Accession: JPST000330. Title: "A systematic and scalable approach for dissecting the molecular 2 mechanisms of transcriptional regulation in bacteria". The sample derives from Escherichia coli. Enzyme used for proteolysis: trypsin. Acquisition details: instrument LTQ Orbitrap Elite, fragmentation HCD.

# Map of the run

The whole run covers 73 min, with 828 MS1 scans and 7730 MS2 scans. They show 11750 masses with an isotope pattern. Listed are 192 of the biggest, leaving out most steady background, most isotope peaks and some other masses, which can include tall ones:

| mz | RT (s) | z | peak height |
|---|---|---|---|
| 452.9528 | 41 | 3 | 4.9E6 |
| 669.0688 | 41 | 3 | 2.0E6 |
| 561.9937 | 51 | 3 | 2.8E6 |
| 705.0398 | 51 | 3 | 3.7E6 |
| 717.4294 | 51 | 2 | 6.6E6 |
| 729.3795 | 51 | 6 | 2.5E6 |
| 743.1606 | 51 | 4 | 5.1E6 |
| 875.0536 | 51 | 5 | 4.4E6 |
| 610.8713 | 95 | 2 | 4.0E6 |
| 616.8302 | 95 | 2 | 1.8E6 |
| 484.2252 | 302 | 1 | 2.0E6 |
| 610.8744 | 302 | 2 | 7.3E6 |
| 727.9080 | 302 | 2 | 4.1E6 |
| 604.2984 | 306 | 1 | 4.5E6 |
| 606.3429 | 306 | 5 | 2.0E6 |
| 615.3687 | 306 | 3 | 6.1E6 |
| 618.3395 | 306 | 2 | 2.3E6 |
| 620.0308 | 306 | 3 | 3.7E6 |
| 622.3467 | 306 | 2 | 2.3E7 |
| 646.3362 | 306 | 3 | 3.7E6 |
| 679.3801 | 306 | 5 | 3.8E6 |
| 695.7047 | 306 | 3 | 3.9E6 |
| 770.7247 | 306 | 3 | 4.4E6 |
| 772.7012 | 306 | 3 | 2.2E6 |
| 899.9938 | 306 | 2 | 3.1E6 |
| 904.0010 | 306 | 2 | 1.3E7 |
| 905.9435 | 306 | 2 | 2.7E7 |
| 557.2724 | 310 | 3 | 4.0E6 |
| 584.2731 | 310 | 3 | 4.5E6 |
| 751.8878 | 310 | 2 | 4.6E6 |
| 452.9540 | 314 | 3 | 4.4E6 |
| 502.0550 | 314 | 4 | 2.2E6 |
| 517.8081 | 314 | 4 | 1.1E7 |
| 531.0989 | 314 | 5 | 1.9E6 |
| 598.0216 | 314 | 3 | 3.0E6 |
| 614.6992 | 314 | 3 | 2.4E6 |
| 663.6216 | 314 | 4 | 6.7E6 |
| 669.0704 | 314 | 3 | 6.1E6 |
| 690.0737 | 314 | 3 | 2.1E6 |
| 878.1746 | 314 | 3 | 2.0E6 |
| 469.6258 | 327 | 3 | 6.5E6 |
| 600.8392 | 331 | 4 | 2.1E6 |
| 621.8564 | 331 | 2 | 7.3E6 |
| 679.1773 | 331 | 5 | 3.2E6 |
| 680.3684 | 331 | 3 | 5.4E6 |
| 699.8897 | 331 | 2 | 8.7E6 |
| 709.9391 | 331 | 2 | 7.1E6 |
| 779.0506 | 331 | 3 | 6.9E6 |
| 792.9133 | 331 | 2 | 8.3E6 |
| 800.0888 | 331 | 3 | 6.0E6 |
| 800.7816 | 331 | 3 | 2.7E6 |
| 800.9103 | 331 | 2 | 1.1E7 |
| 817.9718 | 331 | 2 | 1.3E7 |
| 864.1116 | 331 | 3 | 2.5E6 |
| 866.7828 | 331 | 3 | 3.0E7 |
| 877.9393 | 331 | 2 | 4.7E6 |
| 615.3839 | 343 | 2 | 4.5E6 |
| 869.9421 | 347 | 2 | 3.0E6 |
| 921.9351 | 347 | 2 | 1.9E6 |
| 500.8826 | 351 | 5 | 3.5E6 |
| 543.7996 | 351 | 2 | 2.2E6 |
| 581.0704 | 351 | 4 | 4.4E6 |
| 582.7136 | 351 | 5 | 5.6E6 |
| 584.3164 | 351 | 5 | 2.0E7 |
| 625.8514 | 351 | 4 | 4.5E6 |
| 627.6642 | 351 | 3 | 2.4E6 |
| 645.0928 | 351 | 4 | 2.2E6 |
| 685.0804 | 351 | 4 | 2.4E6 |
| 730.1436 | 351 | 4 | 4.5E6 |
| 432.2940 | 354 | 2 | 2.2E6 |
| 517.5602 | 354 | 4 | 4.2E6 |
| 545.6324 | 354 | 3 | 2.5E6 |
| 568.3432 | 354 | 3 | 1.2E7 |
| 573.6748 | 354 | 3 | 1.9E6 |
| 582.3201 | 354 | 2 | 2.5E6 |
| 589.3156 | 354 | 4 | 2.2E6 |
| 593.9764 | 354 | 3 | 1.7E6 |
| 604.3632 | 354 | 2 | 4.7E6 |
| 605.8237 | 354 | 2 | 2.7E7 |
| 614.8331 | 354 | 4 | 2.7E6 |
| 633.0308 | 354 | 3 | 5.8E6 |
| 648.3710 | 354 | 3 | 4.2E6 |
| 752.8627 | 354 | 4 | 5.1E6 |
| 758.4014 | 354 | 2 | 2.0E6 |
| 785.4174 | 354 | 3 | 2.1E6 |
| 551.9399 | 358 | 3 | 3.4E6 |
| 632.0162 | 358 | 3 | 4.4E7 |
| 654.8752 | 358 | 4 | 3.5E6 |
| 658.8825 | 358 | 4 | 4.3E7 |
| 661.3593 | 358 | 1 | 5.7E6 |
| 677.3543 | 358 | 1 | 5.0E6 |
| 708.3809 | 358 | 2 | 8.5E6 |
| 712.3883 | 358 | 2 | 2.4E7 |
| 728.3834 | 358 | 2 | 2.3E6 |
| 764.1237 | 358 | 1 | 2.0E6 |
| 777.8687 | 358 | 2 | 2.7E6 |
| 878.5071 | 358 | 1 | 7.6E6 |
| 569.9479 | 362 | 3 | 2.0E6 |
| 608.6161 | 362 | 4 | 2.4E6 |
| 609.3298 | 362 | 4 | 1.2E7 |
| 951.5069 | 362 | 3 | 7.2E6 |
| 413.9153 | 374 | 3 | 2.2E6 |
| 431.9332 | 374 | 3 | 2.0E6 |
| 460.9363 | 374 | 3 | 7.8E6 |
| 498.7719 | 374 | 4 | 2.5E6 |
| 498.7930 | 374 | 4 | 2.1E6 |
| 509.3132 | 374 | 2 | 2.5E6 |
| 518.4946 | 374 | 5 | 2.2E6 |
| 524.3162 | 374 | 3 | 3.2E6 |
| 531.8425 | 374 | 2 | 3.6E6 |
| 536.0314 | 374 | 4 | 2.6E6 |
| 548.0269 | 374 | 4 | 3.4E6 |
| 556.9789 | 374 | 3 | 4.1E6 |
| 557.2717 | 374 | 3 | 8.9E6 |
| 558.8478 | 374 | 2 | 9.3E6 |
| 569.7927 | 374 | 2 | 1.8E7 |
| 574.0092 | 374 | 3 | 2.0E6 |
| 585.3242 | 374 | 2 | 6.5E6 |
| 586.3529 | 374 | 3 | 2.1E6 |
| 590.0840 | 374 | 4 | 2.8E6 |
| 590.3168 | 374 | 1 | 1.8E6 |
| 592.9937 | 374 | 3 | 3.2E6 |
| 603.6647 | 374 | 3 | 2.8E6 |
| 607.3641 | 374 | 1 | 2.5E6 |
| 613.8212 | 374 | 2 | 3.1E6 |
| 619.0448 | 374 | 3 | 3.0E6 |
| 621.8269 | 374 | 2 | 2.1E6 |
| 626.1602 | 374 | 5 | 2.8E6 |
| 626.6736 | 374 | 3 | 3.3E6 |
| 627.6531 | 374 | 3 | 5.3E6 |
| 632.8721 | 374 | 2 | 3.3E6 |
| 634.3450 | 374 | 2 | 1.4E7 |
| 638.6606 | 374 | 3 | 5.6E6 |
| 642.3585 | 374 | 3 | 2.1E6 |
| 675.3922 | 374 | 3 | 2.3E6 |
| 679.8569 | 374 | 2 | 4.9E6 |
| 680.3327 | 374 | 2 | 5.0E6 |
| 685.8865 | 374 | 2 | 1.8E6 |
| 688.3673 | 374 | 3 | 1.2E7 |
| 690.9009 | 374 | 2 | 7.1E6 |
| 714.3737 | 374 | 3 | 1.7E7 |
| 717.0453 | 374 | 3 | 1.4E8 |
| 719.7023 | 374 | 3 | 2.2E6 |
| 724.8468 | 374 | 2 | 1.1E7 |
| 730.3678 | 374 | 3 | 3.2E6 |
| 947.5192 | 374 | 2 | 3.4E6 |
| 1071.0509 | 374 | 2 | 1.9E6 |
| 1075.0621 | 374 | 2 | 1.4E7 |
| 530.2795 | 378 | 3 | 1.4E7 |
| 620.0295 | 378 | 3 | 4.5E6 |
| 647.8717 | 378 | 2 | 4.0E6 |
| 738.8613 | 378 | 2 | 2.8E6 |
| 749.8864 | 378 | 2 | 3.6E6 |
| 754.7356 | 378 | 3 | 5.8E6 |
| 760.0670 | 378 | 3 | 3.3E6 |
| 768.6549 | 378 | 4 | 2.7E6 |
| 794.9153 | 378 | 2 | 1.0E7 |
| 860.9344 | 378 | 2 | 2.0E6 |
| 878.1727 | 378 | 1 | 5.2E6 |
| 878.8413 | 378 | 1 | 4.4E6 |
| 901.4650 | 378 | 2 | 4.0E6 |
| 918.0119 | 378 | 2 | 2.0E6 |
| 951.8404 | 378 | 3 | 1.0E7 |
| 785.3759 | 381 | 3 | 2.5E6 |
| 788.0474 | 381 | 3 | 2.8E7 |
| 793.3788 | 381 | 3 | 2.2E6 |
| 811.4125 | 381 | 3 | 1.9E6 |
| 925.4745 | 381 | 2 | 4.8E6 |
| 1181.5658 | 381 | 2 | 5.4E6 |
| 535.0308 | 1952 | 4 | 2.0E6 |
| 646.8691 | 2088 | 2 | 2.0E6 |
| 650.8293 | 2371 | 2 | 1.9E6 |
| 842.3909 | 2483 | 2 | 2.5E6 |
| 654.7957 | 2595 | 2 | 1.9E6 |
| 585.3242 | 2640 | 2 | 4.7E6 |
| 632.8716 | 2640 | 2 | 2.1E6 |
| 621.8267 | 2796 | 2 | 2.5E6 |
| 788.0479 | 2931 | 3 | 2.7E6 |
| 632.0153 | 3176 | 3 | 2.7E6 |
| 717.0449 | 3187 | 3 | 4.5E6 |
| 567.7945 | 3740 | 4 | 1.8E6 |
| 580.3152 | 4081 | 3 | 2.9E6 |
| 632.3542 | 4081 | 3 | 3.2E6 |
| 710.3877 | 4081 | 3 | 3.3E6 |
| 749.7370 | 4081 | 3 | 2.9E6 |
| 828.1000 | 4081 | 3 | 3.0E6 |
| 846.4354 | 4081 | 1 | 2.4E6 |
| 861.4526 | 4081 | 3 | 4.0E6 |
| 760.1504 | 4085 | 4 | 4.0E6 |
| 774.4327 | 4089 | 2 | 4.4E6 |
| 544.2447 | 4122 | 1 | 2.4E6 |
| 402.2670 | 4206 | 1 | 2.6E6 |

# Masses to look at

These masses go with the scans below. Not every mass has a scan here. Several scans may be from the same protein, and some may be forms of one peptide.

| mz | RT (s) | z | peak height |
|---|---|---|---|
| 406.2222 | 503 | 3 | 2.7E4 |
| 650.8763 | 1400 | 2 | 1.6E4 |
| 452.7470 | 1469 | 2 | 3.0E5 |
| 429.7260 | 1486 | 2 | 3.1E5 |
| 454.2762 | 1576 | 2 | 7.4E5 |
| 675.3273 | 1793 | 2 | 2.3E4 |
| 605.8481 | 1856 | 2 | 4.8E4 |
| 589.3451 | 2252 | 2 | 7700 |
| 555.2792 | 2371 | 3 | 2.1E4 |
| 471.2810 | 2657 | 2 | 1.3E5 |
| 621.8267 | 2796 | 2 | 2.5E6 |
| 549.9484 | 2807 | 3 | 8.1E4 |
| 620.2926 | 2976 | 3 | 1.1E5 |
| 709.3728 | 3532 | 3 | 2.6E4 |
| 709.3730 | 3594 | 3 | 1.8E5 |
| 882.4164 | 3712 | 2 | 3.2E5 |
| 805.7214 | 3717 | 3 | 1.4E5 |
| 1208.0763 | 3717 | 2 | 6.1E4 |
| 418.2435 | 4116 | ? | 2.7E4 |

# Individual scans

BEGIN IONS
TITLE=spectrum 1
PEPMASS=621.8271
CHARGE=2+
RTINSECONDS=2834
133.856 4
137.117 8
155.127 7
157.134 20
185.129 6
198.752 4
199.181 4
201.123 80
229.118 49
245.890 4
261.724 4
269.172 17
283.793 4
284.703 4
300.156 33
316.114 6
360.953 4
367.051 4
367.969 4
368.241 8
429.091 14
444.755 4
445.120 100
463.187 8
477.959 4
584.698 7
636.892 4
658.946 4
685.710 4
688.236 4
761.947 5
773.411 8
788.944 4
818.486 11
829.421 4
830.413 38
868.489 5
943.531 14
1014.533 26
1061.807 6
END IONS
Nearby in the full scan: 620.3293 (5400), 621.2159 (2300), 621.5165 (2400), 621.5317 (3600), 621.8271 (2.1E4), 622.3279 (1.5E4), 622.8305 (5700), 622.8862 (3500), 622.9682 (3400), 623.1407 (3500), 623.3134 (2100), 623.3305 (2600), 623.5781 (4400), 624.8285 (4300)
Assignment: DIALGEEFVNK(+8) (prob. 99%)
Ion assignments: 155.13 y1, 269.17 y2, 368.24 y3, 830.41 y7, 1014.53 y9, 229.12 b2, 300.16 b3, 137.12 y1-H2O, 201.12 a2, 157.13 IA-CO internal, 185.13 IA internal, 316.11 GEE internal

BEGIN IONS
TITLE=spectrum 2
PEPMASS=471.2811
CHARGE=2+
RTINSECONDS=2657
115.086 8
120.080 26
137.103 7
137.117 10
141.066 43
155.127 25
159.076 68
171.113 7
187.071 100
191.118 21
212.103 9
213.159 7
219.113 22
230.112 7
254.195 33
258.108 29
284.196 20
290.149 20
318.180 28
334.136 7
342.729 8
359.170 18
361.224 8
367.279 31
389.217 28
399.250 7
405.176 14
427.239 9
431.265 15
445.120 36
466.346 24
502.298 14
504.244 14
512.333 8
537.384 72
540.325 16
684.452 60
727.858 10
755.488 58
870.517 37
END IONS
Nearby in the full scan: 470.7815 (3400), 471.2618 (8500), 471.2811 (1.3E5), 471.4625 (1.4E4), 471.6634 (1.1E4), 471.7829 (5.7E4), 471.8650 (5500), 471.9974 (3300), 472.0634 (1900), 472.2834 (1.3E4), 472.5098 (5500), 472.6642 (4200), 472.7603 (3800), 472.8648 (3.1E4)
Assignment: ADAFAVIVK(+8) (prob. 99%)
Ion assignments: 155.13 y1, 254.20 y2, 367.28 y3, 466.35 y4, 537.38 y5, 684.45 y6, 342.73 y6 2+, 755.49 y7, 870.52 y8, 187.07 b2, 258.11 b3, 405.18 b4, 137.12 y1-H2O, 159.08 a2, 230.11 a3, 171.11 AV internal, 191.12 AF-CO internal, 213.16 VI internal, 219.11 AF internal, 284.20 AVI internal, 290.15 AFA internal, 318.18 FAV internal, 334.14 DAF internal, 389.22 AFAV internal, 431.27 FAVI internal, 120.08 immonium F

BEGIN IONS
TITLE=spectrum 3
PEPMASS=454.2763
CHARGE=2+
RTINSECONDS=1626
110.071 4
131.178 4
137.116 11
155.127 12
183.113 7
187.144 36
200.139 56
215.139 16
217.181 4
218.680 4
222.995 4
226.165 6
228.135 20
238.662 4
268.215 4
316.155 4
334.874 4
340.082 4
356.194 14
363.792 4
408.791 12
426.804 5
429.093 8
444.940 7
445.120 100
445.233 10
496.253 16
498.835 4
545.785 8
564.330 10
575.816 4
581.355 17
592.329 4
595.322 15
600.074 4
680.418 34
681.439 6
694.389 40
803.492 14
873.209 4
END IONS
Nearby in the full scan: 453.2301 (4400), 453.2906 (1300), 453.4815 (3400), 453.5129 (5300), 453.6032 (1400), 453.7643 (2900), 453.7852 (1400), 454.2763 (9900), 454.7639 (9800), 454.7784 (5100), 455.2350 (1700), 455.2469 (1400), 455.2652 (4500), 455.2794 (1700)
Assignment: NLVQQVAK(+8) (prob. 98%)
Ion assignments: 155.13 y1, 226.17 y2, 581.36 y5, 680.42 y6, 228.14 b2, 137.12 y1-H2O, 564.33 y5-NH3, 200.14 a2, 356.19 VQQ internal

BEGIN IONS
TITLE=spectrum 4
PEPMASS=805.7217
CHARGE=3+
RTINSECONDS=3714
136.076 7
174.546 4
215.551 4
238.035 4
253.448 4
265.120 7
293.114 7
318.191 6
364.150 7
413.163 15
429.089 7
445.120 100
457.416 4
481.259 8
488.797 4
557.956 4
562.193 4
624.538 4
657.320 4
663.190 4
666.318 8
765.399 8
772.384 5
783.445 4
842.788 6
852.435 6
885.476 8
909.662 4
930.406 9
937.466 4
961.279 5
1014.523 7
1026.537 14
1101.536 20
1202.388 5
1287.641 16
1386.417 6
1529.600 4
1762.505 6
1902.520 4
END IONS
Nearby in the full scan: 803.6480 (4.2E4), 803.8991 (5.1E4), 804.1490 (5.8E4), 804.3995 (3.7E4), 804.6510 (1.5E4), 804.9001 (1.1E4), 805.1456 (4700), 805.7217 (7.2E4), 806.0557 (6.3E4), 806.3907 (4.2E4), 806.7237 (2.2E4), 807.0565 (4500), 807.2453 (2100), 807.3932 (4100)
Assignment: EYAPAEDPGVVSVSEIYQYYK(+8) (prob. 90%)
Ion assignments: 318.19 y2, 481.26 y3, 772.38 y5, 885.48 y6, 1101.54 y8, 1287.64 y10, 293.11 b2, 364.15 b3, 265.12 a2, 136.08 immonium Y

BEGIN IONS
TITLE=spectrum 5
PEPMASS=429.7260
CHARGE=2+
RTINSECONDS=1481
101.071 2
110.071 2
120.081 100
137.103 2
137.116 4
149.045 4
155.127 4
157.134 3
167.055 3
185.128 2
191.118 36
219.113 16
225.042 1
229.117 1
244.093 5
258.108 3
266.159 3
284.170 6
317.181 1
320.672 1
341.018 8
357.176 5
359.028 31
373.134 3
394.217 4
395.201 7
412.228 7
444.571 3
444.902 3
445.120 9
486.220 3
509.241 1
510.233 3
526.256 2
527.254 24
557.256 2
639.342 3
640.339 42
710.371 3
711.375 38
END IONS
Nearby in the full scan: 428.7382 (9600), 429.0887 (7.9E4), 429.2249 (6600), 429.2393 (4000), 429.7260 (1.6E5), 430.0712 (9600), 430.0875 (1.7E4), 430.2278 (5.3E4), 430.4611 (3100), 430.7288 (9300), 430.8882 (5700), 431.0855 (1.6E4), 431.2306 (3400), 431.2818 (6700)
Assignment: FAIDQEK(+8) (prob. 99%)
Ion assignments: 155.13 y1, 284.17 y2, 412.23 y3, 527.25 y4, 640.34 y5, 320.67 y5 2+, 711.38 y6, 219.11 b2, 137.12 y1-H2O, 266.16 y2-H2O, 394.22 y3-H2O, 395.20 y3-NH3, 509.24 y4-H2O, 510.23 y4-NH3, 191.12 a2, 157.13 AI-CO internal, 185.13 AI internal, 229.12 ID internal, 244.09 DQ internal, 258.11 QE internal, 357.18 IDQ internal, 373.13 DQE internal, 486.22 IDQE internal, 101.07 immonium Q, 120.08 immonium F

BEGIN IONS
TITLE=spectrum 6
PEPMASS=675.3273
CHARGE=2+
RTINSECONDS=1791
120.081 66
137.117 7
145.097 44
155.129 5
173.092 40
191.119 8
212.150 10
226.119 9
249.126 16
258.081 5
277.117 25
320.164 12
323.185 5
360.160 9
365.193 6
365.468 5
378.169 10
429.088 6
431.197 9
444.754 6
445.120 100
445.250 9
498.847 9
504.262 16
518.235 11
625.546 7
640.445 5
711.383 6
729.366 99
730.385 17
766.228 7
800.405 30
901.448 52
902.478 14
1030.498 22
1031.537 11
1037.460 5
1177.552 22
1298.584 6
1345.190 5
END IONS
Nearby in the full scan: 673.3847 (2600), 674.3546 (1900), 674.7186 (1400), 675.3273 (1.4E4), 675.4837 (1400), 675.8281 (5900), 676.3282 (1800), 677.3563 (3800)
Assignment: TAFETAPQYEGK(+8) (prob. 99%)
Ion assignments: 155.13 y1, 212.15 y2, 504.26 y4, 729.37 y6, 365.19 y6 2+, 800.41 y7, 901.45 y8, 1030.50 y9, 1177.55 y10, 173.09 b2, 320.16 b3, 137.12 y1-H2O, 323.19 y3-H2O, 431.20 b4-H2O, 145.10 a2, 226.12 PQ internal, 249.13 FE-CO internal, 277.12 FE internal, 360.16 FET-H2O internal, 378.17 FET internal, 120.08 immonium F

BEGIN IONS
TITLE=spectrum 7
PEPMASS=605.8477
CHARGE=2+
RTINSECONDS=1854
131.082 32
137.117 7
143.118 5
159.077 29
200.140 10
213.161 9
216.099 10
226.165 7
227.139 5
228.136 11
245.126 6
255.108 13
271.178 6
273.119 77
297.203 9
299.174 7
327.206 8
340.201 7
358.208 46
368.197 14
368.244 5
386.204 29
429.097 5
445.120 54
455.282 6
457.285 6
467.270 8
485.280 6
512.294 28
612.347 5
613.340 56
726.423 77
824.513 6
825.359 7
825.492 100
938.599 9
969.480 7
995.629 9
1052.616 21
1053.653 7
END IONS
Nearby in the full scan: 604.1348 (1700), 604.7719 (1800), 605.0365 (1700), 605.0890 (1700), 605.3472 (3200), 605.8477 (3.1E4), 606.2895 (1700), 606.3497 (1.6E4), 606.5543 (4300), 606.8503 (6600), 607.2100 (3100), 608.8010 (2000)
Assignment: SAGGIVLTGSAAAK(+8) (prob. 99%)
Ion assignments: 226.17 y2, 297.20 y3, 368.24 y4, 512.29 y6, 613.34 y7, 726.42 y8, 825.49 y9, 1052.62 y12, 159.08 b2, 216.10 b3, 273.12 b4, 386.20 b5, 485.28 b6, 137.12 y1-H2O, 255.11 b4-H2O, 368.20 b5-H2O, 467.27 b6-H2O, 131.08 a2, 245.13 a4, 358.21 a5, 213.16 IV internal, 228.14 GGI internal, 299.17 AGGI internal, 327.21 GGIV internal

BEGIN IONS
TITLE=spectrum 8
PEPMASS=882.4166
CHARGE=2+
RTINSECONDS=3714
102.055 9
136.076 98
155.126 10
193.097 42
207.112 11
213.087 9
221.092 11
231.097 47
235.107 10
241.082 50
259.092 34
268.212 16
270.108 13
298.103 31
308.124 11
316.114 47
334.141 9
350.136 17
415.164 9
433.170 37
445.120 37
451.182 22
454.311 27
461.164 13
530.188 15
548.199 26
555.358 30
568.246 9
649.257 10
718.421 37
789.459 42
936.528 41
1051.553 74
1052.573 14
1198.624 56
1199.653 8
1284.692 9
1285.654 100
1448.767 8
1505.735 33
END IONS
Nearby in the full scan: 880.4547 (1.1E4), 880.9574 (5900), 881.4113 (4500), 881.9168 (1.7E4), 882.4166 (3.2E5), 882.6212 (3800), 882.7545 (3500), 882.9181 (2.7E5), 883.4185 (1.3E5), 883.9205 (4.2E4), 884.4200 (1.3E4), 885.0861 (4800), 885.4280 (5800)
Assignment: EEGYSFDFAYTSVLK(+8) (prob. 99%)
Ion assignments: 155.13 y1, 268.21 y2, 454.31 y4, 555.36 y5, 718.42 y6, 789.46 y7, 936.53 y8, 1051.55 y9, 1198.62 y10, 1285.65 y11, 1505.74 y13, 259.09 b2, 316.11 b3, 241.08 b2-H2O, 298.10 b3-H2O, 461.16 b4-H2O, 548.20 b5-H2O, 102.06 a1, 231.10 a2, 193.10 GY-CO internal, 207.11 SF-CO internal, 221.09 GY internal, 235.11 SF internal, 308.12 GYS internal, 334.14 DFA internal, 350.14 EGY internal, 136.08 immonium Y

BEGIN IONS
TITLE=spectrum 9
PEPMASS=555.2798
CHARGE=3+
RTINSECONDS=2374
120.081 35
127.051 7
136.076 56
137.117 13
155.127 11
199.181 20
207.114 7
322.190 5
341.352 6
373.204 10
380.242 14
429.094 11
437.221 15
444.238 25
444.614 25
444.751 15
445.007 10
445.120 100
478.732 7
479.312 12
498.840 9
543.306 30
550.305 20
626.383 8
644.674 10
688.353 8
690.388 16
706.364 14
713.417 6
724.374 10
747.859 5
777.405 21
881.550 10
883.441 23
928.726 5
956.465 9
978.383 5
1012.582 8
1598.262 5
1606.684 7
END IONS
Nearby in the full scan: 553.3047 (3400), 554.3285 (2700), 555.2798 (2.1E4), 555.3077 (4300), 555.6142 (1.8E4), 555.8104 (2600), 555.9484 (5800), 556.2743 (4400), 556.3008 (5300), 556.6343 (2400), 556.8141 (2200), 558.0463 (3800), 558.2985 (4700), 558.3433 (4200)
Assignment: IAHDISSYSFVAM(ox)AK(+8) (prob. 99%)
Ion assignments: 155.13 y1, 373.20 y3, 444.24 y4, 543.31 y5, 690.39 y6, 777.41 y7, 322.19 b3, 437.22 b4, 550.31 b5, 724.37 b7, 137.12 y1-H2O, 380.24 y4-CH4SO, 479.31 y5-CH4SO, 626.38 y6-CH4SO, 713.42 y7-CH4SO, 706.36 b7-H2O, 956.47 b9-H2O, 478.73 b9-H2O 2+, 120.08 immonium F, 136.08 immonium Y

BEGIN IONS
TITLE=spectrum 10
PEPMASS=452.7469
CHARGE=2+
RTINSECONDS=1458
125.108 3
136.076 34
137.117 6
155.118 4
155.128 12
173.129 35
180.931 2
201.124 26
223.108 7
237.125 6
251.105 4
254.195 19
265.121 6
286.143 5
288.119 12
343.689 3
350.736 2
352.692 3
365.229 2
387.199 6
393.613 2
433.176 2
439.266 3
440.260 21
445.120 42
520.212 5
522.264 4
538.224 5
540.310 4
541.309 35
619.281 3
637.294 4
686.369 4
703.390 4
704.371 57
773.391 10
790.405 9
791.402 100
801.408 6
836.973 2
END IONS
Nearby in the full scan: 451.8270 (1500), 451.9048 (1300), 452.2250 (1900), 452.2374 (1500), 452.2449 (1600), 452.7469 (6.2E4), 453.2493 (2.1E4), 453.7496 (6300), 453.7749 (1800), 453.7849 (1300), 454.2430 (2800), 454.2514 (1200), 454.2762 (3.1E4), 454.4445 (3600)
Assignment: LSYTGEVK(+8) (prob. 99%)
Ion assignments: 155.13 y1, 254.20 y2, 440.26 y4, 541.31 y5, 704.37 y6, 352.69 y6 2+, 791.40 y7, 201.12 b2, 522.26 b5, 137.12 y1-H2O, 365.23 y3-H2O, 686.37 y6-H2O, 343.69 y6-H2O 2+, 773.39 y7-H2O, 387.20 y7-H2O 2+, 173.13 a2, 223.11 SY-CO internal, 237.13 YT-CO internal, 251.11 SY internal, 265.12 YT internal, 288.12 TGE internal, 136.08 immonium Y

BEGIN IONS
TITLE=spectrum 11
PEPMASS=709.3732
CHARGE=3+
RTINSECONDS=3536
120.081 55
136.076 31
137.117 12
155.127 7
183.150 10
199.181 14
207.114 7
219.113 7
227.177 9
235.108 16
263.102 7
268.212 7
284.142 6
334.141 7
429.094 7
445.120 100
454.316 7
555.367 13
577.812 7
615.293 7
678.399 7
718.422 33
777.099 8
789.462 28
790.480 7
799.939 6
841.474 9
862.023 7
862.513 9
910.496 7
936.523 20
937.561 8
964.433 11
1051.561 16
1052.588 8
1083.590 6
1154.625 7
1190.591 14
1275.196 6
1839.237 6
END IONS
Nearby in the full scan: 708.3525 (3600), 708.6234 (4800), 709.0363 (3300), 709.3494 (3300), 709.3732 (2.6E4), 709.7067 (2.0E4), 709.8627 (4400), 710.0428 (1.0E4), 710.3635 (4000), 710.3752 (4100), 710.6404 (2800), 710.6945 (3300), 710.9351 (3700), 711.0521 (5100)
Relative to scan 8, the neutral mass is about 362.28 Da heavier. Shared peaks include scan 8's y1, y2, y4, y5, y6, y7, y8 and y9. Shifted by that mass: that scan's b3 to 678.40 (b6 here).
Assignment: LLK(+8)EEGYSFDFAYTSVLK(+8) (prob. 99%)
Ion assignments: 155.13 y1, 268.21 y2, 454.32 y4, 555.37 y5, 718.42 y6, 789.46 y7, 936.52 y8, 1051.56 y9, 227.18 b2, 678.40 b6, 841.47 b7, 1190.59 b10, 137.12 y1-H2O, 910.50 b8-H2O, 199.18 a2, 207.11 SF-CO internal, 219.11 FA internal, 235.11 SF internal, 334.14 DFA internal, 120.08 immonium F, 136.08 immonium Y

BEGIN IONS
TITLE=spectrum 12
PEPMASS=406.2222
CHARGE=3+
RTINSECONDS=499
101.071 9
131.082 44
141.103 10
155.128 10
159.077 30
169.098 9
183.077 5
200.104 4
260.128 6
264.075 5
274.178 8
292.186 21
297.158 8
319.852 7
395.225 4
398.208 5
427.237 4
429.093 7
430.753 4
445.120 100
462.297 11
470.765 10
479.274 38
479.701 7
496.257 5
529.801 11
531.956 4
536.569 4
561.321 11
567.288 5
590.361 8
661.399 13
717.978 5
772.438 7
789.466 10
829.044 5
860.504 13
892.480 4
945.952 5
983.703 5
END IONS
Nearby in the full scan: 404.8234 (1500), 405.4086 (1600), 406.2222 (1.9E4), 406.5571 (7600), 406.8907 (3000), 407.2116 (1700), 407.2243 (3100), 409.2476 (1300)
Assignment: SATPAQAQAVHK(+8) (prob. 99%)
Ion assignments: 155.13 y1, 292.19 y2, 462.30 y4, 590.36 y5, 661.40 y6, 789.47 y7, 395.23 y7 2+, 860.50 y8, 430.75 y8 2+, 479.27 y9 2+, 319.85 y9 3+, 529.80 y10 2+, 159.08 b2, 260.13 b3, 274.18 y2-H2O, 772.44 y7-NH3, 470.77 y9-NH3 2+, 131.08 a2, 141.10 PA-CO internal, 169.10 PA internal, 200.10 AQ internal, 297.16 PAQ internal, 398.21 TPAQ internal, 496.26 PAQAQ internal, 101.07 immonium Q

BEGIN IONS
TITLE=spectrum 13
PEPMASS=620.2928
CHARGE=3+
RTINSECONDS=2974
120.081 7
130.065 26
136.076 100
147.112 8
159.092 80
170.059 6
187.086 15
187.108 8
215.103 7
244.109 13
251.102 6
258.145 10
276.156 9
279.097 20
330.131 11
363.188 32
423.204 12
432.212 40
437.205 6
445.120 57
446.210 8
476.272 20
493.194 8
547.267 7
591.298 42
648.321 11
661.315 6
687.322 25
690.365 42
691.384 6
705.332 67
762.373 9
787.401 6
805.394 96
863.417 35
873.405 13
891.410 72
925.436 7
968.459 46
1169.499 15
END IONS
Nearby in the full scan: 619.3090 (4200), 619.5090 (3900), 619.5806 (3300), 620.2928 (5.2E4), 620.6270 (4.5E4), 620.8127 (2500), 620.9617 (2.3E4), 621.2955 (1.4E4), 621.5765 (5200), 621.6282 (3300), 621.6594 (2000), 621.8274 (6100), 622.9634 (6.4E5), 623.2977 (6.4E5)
Assignment: ENRFTGWYDVDLSEK (prob. 99%)
Ion assignments: 147.11 y1, 276.16 y2, 363.19 y3, 476.27 y4, 591.30 y5, 690.37 y6, 805.39 y7, 968.46 y8, 547.27 b4, 705.33 b6, 891.41 b7, 446.21 b7 2+, 1169.50 b9, 258.15 y2-H2O, 687.32 b6-H2O, 873.41 b7-H2O, 437.21 b7-H2O 2+, 863.42 a7, 187.11 DV-CO internal, 215.10 DV internal, 244.11 GW internal, 251.10 YD-CO internal, 279.10 YD internal, 330.13 DVD internal, 493.19 YDVD internal, 120.08 immonium F, 136.08 immonium Y, 159.09 immonium W

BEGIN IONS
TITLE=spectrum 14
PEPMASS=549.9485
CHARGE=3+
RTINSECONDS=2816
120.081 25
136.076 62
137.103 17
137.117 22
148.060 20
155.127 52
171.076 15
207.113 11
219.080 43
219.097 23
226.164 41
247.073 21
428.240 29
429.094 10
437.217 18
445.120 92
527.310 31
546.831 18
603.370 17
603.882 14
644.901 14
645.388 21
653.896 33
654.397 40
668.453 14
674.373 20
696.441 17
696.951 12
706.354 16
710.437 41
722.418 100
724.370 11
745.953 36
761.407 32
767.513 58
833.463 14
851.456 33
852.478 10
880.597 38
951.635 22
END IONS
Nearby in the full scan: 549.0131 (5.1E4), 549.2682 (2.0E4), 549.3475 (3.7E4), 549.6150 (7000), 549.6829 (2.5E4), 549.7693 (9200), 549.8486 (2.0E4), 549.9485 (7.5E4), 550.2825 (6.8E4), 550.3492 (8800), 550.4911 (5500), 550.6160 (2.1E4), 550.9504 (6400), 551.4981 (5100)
Relative to scan 9, this peptide measures about 15.99 Da lighter. Recurring here: scan 9's b4, b7 and y1. Shifted by that mass: scan 9's y4 to 428.24, y5 to 527.31, y7 to 761.41.
Assignment: IAHDISSYSFVAMAK(+8) (prob. 99%)
Ion assignments: 155.13 y1, 226.16 y2, 428.24 y4, 527.31 y5, 674.37 y6, 761.41 y7, 437.22 b4, 724.37 b7, 137.12 y1-H2O, 706.35 b7-H2O, 120.08 immonium F, 136.08 immonium Y

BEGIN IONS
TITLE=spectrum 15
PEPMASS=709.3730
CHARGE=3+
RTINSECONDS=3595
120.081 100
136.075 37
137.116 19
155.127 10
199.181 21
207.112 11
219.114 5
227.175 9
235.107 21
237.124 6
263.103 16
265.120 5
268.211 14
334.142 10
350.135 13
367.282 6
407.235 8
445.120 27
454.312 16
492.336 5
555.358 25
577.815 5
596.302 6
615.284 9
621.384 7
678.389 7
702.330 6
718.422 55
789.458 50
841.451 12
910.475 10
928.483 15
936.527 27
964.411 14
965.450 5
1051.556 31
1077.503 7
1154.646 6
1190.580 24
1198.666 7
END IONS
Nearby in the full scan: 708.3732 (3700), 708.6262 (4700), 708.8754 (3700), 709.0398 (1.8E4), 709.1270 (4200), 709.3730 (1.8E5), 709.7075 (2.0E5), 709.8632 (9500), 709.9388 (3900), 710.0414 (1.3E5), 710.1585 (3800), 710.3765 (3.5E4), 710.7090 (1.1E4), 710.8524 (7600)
The same precursor as scan 11. Recurring here: that scan's y1, y2, y4, y5, y6, y7, y8 and y9.
Assignment: LLK(+8)EEGYSFDFAYTSVLK(+8) (prob. 99%)
Ion assignments: 155.13 y1, 268.21 y2, 367.28 y3, 454.31 y4, 555.36 y5, 718.42 y6, 789.46 y7, 936.53 y8, 1051.56 y9, 227.18 b2, 678.39 b6, 841.45 b7, 928.48 b8, 1190.58 b10, 137.12 y1-H2O, 910.48 b8-H2O, 199.18 a2, 207.11 SF-CO internal, 219.11 FA internal, 235.11 SF internal, 237.12 YT-CO internal, 263.10 FD internal, 265.12 YT internal, 334.14 DFA internal, 350.14 EGY internal, 120.08 immonium F, 136.08 immonium Y

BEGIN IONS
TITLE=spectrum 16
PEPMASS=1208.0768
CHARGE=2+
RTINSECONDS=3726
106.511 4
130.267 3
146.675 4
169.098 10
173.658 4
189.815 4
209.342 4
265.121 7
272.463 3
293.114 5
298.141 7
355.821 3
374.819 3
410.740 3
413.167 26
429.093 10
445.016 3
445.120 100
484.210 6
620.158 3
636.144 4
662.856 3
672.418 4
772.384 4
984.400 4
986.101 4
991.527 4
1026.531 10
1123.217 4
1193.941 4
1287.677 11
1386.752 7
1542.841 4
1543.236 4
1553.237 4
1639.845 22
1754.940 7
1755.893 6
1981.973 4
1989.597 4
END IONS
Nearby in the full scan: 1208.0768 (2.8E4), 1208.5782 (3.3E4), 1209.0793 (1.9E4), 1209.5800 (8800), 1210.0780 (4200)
Assignment: EYAPAEDPGVVSVSEIYQYYK(+8) (prob. 45%)
Ion assignments: 772.38 y5, 1639.85 y14, 293.11 b2, 265.12 a2

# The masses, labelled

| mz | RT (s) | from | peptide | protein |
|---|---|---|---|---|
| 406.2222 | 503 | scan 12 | SATPAQAQAVHK(+8) | tpiA |
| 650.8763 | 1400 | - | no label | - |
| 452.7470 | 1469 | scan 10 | LSYTGEVK(+8) | talB |
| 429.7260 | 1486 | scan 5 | FAIDQEK(+8) | talB |
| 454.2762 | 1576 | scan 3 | NLVQQVAK(+8) | mdh |
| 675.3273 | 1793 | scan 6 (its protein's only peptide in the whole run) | TAFETAPQYEGK(+8) | ilvC (rests on one peptide) |
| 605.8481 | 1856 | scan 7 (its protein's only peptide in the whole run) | SAGGIVLTGSAAAK(+8) | groES (rests on one peptide) |
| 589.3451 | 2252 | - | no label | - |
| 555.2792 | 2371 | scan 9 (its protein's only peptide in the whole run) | IAHDISSYSFVAM(ox)AK(+8) | fabI (rests on one peptide) |
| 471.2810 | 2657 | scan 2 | ADAFAVIVK(+8) | tpiA |
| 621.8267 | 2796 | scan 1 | DIALGEEFVNK(+8) | mdh |
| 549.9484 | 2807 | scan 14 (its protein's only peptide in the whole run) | IAHDISSYSFVAMAK(+8) | fabI (rests on one peptide) |
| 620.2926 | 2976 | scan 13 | ENRFTGWYDVDLSEK | gpmA |
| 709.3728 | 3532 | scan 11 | LLK(+8)EEGYSFDFAYTSVLK(+8) | gpmA |
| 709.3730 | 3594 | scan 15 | LLK(+8)EEGYSFDFAYTSVLK(+8) | gpmA |
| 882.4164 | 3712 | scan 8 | EEGYSFDFAYTSVLK(+8) | gpmA |
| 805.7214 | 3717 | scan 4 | EYAPAEDPGVVSVSEIYQYYK(+8) | talB |
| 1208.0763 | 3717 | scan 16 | EYAPAEDPGVVSVSEIYQYYK(+8) (only a guess) | talB, if the peptide is right |
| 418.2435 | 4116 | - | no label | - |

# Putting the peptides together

- Scans 1 and 3: 2 peptides of Malate dehydrogenase (mdh, P61891). These scans cover residues 100-107 and 302-312 of its 312 residues.
- Scans 2 and 12: 2 peptides of Triosephosphate isomerase (tpiA, P0A860). These scans cover residues 177-188 and 239-247 of its 255 residues.
- Scans 4, 5 and 10: 3 peptides of Transaldolase B (talB, P0A871). These scans cover residues 194-214, 263-270 and 302-308 of its 317 residues. Scan 16 may belong here too.
- Scans 8, 11, 13 and 15: 3 peptides of 2,3-bisphosphoglycerate-dependent phosphoglycerate mutase (gpmA, P62709). These scans cover residues 19-33 and 44-61 of its 250 residues.